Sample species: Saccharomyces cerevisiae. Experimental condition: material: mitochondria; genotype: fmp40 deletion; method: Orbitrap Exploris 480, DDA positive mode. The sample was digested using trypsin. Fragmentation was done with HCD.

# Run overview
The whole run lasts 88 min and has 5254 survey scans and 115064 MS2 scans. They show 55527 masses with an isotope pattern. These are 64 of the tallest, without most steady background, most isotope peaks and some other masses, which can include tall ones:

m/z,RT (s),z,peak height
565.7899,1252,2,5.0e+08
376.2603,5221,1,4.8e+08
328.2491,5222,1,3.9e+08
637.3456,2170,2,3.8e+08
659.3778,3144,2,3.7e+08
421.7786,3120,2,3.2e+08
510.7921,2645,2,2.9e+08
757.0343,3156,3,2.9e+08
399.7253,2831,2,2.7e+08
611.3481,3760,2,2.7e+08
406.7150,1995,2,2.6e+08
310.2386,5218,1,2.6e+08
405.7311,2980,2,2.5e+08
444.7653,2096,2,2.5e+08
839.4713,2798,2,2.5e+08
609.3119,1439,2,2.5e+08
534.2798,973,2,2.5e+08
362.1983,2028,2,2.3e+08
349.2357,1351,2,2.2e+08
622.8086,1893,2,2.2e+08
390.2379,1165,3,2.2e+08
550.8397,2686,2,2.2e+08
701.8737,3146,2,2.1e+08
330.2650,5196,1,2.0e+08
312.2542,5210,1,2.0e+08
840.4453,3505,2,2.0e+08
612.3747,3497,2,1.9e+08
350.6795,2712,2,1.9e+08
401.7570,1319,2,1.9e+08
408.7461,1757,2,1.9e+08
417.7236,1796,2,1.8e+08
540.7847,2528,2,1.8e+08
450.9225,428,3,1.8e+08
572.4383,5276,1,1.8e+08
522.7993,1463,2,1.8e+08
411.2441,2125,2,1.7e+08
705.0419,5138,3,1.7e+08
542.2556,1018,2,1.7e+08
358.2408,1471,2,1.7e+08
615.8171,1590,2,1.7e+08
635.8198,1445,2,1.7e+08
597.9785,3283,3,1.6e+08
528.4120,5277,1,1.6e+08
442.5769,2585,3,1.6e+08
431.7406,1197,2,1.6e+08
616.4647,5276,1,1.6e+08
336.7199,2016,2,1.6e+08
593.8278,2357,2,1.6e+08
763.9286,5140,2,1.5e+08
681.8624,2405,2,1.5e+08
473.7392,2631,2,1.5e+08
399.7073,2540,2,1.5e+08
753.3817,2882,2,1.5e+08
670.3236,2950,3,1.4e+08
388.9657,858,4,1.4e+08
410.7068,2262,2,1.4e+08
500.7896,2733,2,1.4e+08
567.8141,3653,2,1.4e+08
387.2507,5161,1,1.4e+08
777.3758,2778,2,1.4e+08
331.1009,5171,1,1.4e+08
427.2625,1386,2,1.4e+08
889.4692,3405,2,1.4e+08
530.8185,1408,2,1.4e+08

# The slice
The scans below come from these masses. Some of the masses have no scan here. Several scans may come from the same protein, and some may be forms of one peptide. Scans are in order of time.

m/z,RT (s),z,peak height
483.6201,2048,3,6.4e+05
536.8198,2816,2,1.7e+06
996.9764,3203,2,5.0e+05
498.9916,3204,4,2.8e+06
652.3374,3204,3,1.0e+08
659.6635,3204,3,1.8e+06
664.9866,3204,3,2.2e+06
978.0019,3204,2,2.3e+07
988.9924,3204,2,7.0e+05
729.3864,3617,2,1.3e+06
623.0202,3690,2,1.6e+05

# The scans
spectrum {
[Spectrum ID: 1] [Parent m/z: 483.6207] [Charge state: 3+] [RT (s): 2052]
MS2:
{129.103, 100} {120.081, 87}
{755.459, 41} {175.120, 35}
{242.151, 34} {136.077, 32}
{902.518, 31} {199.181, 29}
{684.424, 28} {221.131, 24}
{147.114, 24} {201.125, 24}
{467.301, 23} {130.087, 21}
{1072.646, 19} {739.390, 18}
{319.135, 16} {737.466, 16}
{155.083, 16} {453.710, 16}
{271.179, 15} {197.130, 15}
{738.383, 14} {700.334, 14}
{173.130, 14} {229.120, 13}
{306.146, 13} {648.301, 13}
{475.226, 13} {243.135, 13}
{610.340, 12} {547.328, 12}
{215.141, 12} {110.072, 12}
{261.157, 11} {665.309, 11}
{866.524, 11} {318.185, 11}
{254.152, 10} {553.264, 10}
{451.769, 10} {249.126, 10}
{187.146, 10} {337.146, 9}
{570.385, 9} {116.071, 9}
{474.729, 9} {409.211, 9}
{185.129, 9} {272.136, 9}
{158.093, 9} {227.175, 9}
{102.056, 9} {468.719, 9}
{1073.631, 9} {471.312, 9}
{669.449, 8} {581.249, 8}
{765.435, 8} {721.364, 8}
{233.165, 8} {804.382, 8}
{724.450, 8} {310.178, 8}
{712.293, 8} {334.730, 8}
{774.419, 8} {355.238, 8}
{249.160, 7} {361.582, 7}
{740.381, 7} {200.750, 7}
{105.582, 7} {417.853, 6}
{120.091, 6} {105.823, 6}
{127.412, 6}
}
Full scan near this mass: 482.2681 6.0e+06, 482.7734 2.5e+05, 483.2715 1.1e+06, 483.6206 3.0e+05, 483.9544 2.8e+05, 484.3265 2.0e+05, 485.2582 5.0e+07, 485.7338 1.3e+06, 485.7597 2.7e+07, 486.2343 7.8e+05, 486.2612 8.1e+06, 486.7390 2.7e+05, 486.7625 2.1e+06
Fragment annotation: 120.081 -> F immonium; 129.103 -> y1-H2O+; 130.087 -> y1-NH3+; 147.114 -> y1+; 201.125 -> y2-NH3+; 306.146 -> int. TFG; 318.185 -> int. FGL; 451.769 -> y8++; 471.312 -> y4+; 547.328 -> b5+; 570.385 -> y5+; 684.424 -> y6+; 755.459 -> y7+; 765.435 -> b7+; 902.518 -> y8+; 1072.646 -> y10+
Putative peptide: KTFGLFANVRPAK
Certainty: 0.99
Alternatives: none close

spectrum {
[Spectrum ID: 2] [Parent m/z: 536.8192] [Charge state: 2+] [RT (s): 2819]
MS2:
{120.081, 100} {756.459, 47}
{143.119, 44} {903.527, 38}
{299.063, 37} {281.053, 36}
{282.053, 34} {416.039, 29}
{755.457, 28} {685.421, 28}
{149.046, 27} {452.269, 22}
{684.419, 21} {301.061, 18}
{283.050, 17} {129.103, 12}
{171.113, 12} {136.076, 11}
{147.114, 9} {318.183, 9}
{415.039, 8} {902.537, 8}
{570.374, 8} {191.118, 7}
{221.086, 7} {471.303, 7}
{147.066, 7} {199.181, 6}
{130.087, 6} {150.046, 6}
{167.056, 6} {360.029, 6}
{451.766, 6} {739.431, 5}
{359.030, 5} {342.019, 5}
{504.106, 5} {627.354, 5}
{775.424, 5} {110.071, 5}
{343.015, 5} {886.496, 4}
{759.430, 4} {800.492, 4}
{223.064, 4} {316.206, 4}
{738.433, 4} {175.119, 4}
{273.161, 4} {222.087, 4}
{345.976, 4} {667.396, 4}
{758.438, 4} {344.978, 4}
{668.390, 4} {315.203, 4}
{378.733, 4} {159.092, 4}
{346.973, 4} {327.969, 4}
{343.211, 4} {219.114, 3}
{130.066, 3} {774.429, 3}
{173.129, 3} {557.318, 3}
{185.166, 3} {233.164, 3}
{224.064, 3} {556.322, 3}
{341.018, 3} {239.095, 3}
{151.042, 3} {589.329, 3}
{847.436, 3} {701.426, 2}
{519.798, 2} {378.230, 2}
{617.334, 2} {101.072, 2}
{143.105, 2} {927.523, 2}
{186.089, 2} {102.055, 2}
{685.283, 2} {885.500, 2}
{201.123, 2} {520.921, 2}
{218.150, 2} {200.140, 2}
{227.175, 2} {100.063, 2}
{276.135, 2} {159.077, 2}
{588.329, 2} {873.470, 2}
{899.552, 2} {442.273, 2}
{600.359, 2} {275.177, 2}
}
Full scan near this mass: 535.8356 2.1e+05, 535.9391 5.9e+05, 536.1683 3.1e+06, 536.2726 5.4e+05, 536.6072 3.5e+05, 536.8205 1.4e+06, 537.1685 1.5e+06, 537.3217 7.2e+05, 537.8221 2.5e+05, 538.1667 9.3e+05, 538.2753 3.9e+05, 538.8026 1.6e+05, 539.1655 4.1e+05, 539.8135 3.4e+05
Relative to scan 1, this peptide measures about 376.22 Da lighter. The peaks in common include that scan's y1+, y4+, y5+, y6+, y7+ and y8++. Shifted by that mass: scan 1's b5+ to 171.113 (b2+ here).
Fragment annotation: 120.081 -> F immonium; 129.103 -> y1-H2O+; 130.087 -> y1-NH3+; 143.119 -> a2+; 147.114 -> y1+; 171.113 -> b2+; 200.140 -> y2-H2O+; 201.123 -> y2-NH3+; 218.150 -> y2+; 315.203 -> y3+; 318.183 -> b3+; 378.230 -> y7++; 451.766 -> y8++; 471.303 -> y4+; 570.374 -> y5+; 667.396 -> y6-NH3+; 684.419 -> y6+; 738.433 -> y7-NH3+; 755.457 -> y7+; 758.438 -> b7+; 885.500 -> y8-NH3+
Putative peptide: GLFANVRPAK
Certainty: 0.99
Alternatives: none close

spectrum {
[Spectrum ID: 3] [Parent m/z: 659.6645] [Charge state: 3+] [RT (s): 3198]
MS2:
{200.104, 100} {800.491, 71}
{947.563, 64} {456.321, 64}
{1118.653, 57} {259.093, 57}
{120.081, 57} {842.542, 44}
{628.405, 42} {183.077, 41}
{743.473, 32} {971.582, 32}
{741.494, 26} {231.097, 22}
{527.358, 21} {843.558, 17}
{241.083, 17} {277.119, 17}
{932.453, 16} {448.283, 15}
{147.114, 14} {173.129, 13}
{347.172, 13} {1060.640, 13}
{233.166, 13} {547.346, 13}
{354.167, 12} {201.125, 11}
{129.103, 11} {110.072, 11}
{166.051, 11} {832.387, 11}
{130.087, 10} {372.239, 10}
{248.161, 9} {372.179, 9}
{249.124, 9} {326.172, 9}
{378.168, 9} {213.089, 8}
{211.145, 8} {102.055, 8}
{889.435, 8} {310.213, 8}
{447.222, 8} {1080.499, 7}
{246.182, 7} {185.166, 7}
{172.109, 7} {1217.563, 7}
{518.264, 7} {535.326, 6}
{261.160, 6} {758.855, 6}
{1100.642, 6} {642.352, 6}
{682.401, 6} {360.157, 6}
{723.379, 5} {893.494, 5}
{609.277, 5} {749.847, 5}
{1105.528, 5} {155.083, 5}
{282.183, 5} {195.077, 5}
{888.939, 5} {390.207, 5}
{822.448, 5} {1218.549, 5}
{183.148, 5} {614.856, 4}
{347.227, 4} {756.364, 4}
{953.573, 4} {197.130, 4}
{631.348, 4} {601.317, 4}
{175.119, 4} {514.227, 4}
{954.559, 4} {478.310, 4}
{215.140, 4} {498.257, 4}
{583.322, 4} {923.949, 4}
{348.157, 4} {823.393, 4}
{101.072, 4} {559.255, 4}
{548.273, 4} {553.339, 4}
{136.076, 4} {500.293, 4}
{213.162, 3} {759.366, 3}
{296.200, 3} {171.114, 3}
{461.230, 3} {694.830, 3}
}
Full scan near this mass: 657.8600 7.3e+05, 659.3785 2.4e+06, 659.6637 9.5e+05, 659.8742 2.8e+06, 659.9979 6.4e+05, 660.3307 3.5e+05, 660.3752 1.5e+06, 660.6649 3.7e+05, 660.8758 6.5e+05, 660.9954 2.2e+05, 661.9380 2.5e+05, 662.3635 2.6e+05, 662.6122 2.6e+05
Fragment annotation: 101.072 -> Q immonium; 102.055 -> E immonium; 110.072 -> H immonium; 120.081 -> F immonium; 129.103 -> y1-H2O+; 130.087 -> y1-NH3+; 147.114 -> y1+; 173.129 -> a2+; 201.125 -> b2+; 296.200 -> b3-H2O+; 390.207 -> y3+; 447.222 -> y4+; 518.264 -> y5+; 609.277 -> y12++; 631.348 -> y6+; 749.847 -> y15-H2O++; 758.855 -> y15++; 823.393 -> y16-H2O++; 832.387 -> y16++; 888.939 -> y17++; 889.435 -> y17++ M+1; 923.949 -> y18-NH3++; 932.453 -> y18++; 1080.499 -> y11+; 1217.563 -> y12+
Putative peptide: ISIFEAVHGSAPDIAGQDK with a sodium ion in place of a proton (+21.982 Da); the site is not settled
Certainty: 0.75
Alternatives: none close

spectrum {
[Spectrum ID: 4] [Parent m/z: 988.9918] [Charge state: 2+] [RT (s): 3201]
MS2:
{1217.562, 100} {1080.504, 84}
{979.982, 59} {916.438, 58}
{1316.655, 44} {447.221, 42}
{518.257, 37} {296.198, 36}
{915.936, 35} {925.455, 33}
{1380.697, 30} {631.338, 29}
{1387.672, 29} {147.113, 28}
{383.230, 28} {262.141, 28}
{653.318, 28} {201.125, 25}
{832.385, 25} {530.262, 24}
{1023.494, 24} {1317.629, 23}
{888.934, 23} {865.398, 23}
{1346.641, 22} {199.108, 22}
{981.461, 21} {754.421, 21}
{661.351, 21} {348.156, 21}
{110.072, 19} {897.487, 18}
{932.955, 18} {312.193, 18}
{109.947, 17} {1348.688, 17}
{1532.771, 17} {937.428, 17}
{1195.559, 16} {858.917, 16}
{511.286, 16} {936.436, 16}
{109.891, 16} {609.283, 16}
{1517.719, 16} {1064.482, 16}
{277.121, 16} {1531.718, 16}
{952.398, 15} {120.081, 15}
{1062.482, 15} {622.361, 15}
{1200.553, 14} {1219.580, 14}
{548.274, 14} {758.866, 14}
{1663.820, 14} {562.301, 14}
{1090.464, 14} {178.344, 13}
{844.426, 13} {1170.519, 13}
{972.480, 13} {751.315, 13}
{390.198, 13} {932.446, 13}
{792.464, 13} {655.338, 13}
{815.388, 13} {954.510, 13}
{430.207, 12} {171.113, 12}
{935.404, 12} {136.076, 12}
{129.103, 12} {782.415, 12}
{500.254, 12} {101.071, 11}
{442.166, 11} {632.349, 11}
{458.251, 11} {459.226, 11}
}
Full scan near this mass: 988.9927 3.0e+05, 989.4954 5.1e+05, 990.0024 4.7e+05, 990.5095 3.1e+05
Fragment annotation: 101.071 -> Q immonium; 110.072 -> H immonium; 120.081 -> F immonium; 129.103 -> y1-H2O+; 147.113 -> y1+; 171.113 -> int. AV; 201.125 -> b2+; 262.141 -> y2+; 277.121 -> int. FE; 296.198 -> b3-H2O+; 348.156 -> int. FEA; 390.198 -> y3+; 447.221 -> y4+; 500.254 -> y5-H2O+; 518.257 -> y5+; 609.283 -> y12++; 631.338 -> y6+; 661.351 -> b6+; 751.315 -> y7-NH3+; 758.866 -> y15++; 832.385 -> y16++; 865.398 -> y8+; 888.934 -> y17++; 897.487 -> b8+; 915.936 -> b18++; 916.438 -> b18++ M+1; 932.446 -> y18++; 932.955 -> y18++ M+1; 936.436 -> y9+; 954.510 -> b9+; 979.982 -> p-H2O++; 1062.482 -> y11-H2O+; 1080.504 -> y11+; 1217.562 -> y12+; 1346.641 -> b13+; 1387.672 -> y14+
Putative peptide: ISIFEAVHGSAPDIAGQDK plus a sodium ion in place of a proton (+21.982 Da), site not determined
Certainty: 0.90
Alternatives: none close

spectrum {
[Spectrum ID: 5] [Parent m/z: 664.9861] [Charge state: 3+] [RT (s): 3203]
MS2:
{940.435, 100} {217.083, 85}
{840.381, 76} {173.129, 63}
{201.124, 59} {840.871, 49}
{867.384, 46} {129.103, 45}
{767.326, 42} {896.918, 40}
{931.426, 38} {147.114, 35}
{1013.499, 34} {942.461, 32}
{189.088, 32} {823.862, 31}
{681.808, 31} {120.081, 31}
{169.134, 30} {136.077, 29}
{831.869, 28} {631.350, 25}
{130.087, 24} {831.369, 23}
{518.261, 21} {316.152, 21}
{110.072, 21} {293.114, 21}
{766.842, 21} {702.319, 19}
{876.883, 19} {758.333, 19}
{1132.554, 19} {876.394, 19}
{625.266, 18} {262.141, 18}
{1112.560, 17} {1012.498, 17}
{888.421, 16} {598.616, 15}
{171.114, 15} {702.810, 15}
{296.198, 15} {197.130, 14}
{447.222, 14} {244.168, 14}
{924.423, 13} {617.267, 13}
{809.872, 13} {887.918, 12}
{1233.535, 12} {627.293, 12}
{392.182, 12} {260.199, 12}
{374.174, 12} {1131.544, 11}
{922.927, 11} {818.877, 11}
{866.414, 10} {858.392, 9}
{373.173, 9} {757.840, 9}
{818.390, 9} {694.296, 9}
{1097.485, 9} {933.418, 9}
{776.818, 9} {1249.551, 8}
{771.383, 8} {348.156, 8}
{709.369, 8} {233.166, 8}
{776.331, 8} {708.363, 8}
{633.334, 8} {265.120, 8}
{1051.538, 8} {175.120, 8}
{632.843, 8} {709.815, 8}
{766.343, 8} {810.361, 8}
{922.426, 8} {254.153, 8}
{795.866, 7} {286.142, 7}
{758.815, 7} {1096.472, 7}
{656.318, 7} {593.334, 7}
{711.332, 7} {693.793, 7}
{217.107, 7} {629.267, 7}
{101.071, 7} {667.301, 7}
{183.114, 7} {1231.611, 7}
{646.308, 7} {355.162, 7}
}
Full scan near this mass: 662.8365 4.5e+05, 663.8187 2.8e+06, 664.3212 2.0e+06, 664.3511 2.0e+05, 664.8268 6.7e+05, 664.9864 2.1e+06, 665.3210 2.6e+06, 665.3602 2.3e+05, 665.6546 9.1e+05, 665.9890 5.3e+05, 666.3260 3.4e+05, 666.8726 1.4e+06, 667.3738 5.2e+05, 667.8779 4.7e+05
Compared with scan 4, the neutral mass is about 15.97 Da heavier. Recurring here: that scan's b2+, y1+, y2+, y4+, y5+ and y6+. Shifted by that mass, divided by the ion's charge: that scan's y11+ to 1096.472, y12+ to 1233.535, y12++ to 617.267, y15++ to 766.842, y16++ to 840.381.
Fragment annotation: 101.071 -> Q immonium; 110.072 -> H immonium; 120.081 -> F immonium; 129.103 -> y1-H2O+; 130.087 -> y1-NH3+; 147.114 -> y1+; 171.114 -> int. AV; 173.129 -> a2+; 183.114 -> b2-H2O+; 201.124 -> b2+; 262.141 -> y2+; 296.198 -> b3-H2O+; 348.156 -> int. FEA; 373.173 -> y3-NH3+; 447.222 -> y4+; 518.261 -> y5+; 617.267 -> y12++; 627.293 -> y18+++; 631.350 -> y6+; 681.808 -> b13++; 702.319 -> y14++; 757.840 -> y15-H2O++; 758.333 -> y15-NH3++; 766.842 -> y15++; 831.369 -> y16-H2O++; 831.869 -> y16-NH3++; 840.381 -> y16++; 866.414 -> b17++; 887.918 -> y17-H2O++; 888.421 -> y17-H2O++ M+1; 896.918 -> y17++; 931.426 -> y18-H2O++; 940.435 -> y18++; 1096.472 -> y11+; 1097.485 -> y11+ M+1; 1233.535 -> y12+
Putative peptide: ISIFEAVHGSAPDIAGQDK + a calcium ion in place of two protons (+37.947 Da) (site open)
Certainty: 0.90
Alternatives: none close

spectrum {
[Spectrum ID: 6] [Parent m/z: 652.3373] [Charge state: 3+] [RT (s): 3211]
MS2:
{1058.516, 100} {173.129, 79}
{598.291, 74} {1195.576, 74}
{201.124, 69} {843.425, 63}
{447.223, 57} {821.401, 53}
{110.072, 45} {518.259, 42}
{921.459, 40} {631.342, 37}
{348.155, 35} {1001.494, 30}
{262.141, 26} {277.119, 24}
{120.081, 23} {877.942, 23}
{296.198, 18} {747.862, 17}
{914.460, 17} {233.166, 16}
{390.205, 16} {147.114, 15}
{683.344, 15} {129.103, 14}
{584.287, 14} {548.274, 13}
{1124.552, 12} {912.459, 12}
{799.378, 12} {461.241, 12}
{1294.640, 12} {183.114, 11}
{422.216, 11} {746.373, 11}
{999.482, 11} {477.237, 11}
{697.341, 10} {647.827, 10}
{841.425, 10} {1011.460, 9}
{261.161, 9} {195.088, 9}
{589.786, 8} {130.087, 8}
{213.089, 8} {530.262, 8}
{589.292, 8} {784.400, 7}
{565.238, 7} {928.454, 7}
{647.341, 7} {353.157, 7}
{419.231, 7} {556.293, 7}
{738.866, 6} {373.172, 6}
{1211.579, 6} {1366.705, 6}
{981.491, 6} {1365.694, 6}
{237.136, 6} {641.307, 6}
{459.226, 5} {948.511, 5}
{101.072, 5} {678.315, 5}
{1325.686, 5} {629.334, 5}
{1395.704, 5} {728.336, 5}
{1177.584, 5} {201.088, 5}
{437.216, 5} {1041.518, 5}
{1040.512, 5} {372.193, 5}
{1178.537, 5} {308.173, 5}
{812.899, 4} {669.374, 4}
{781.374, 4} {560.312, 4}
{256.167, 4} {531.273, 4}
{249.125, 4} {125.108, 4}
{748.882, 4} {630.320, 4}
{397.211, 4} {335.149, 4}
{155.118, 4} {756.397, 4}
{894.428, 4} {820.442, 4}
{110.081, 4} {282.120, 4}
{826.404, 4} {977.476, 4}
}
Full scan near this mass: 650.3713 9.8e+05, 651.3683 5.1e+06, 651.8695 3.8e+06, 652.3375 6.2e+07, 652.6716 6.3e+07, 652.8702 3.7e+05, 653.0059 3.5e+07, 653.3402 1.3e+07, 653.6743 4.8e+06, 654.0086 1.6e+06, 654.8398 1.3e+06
Against scan 4, the neutral mass is about 21.98 Da lighter. Shared peaks include scan 4's b2+, y1+, y2+, y3+, y4+, y5+ and y6+. Shifted by that mass, divided by the ion's charge: that scan's y8+ to 843.425, y9+ to 914.460, y11+ to 1058.516, y12+ to 1195.576, y12++ to 598.291.
Fragment annotation: 101.072 -> Q immonium; 110.072 -> H immonium; 120.081 -> F immonium; 129.103 -> y1-H2O+; 130.087 -> y1-NH3+; 147.114 -> y1+; 173.129 -> a2+; 183.114 -> b2-H2O+; 195.088 -> int. HG; 201.088 -> int. EA; 201.124 -> b2+; 213.089 -> int. PD; 233.166 -> int. IF-CO; 237.136 -> int. VH; 249.125 -> int. FE-CO; 261.161 -> int. IF; 262.141 -> y2+; 277.119 -> int. FE; 282.120 -> int. HGS; 296.198 -> b3-H2O+; 308.173 -> int. AVH; 348.155 -> int. FEA; 353.157 -> int. HGSA; 372.193 -> y3-H2O+; 373.172 -> y3-NH3+; 390.205 -> y3+; 397.211 -> int. APDI; 422.216 -> y8++; 437.216 -> int. EAVH; 447.223 -> y4+; 461.241 -> int. IFEA; 477.237 -> int. SIFE; 518.259 -> y5+; 598.291 -> y12++; 631.342 -> y6+; 647.827 -> y13++; 683.344 -> y14++; 738.866 -> y15-H2O++; 746.373 -> y7+; 747.862 -> y15++; 821.401 -> y16++; 826.404 -> y8-NH3+; 843.425 -> y8+; 877.942 -> y17++; 912.459 -> y18-H2O++; 914.460 -> y9+; 921.459 -> y18++; 1001.494 -> y10+; 1040.512 -> y11-H2O+; 1041.518 -> y11-H2O+ M+1; 1058.516 -> y11+; 1195.576 -> y12+; 1294.640 -> y13+; 1365.694 -> y14+; 1366.705 -> y14+ M+1
Putative peptide: ISIFEAVHGSAPDIAGQDK
Certainty: 0.99
Alternatives: none close

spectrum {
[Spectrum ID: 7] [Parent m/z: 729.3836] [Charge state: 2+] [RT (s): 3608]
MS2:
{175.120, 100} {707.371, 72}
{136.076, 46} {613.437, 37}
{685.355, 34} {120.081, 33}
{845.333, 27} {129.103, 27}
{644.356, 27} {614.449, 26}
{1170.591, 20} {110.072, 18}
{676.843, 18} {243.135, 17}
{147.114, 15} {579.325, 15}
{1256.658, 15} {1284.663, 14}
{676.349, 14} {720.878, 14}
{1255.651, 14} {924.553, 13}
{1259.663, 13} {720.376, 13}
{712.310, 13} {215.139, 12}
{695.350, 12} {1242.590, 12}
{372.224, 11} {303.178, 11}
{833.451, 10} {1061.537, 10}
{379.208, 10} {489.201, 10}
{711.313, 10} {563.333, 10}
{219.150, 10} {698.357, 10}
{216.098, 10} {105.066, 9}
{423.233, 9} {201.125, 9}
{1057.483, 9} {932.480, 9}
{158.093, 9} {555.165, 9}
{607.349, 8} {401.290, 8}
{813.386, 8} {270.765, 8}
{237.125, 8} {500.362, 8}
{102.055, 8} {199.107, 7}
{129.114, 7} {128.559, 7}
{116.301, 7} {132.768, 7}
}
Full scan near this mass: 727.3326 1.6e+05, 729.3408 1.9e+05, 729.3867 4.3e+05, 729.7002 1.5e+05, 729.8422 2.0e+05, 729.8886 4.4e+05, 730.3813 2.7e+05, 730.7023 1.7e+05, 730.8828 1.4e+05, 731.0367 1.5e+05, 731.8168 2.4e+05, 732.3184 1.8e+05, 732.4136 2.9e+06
Fragment annotation: 129.114 -> R immonium; 136.076 -> Y immonium; 158.093 -> y1-NH3+; 175.120 -> y1+; 401.290 -> y3+; 500.362 -> y4+; 613.437 -> y5+; 720.376 -> p-H2O++; 720.878 -> p-NH3++; 845.333 -> b7+; 924.553 -> y8-NH3+; 1057.483 -> b9+; 1255.651 -> y10+; 1256.658 -> y10+ M+1
Putative peptide: TTYENVDLVLIR, carrying a sodium ion in place of a proton (+21.982 Da) at an undetermined site
Certainty: 0.40
Alternatives: none close

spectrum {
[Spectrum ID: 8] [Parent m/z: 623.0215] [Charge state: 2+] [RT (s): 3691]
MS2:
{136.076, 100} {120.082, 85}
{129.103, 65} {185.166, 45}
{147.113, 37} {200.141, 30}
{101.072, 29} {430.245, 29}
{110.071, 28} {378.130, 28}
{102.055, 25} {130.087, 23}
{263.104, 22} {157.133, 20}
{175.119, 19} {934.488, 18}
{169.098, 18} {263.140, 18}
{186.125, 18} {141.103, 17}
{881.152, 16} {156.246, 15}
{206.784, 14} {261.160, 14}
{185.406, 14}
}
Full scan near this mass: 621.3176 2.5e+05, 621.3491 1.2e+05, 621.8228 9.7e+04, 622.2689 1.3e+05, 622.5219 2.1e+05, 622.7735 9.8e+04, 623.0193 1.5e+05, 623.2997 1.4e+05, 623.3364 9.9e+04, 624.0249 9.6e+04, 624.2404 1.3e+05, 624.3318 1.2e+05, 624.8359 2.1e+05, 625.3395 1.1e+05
Fragment annotation: none made
Putative peptide: unknown

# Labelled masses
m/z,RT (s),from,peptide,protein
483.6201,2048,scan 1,KTFGLFANVRPAK,IDH2
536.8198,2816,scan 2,GLFANVRPAK,IDH2
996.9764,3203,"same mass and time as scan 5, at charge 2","ISIFEAVHGSAPDIAGQDK and a calcium ion in place of two protons (+37.947 Da), position not fixed by the fragments",IDH2
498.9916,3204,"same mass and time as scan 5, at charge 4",ISIFEAVHGSAPDIAGQDK + a calcium ion in place of two protons (+37.947 Da) (site open),IDH2
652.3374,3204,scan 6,ISIFEAVHGSAPDIAGQDK,IDH2
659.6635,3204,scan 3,"ISIFEAVHGSAPDIAGQDK, carrying a sodium ion in place of a proton (+21.982 Da) at an undetermined site (uncertain)","IDH2, if the peptide is right"
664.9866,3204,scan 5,"ISIFEAVHGSAPDIAGQDK and a calcium ion in place of two protons (+37.947 Da), position not fixed by the fragments",IDH2
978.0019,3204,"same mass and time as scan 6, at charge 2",ISIFEAVHGSAPDIAGQDK,IDH2
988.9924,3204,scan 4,ISIFEAVHGSAPDIAGQDK with a sodium ion in place of a proton (+21.982 Da) (unlocalised),IDH2
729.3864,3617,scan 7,TTYENVDLVLIR with a sodium ion in place of a proton (+21.982 Da) (unlocalised) (only a guess),"IDH2, if the peptide is right"
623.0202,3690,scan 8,unknown,-

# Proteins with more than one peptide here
- Scans 1, 2, 4, 5 and 6: 3 peptides of Isocitrate dehydrogenase [NAD] subunit 2, mitochondrial (IDH2, P28241). These scans cover residues 120-132 and 289-307 of its 369 residues. Scans 3 and 7 may belong here too.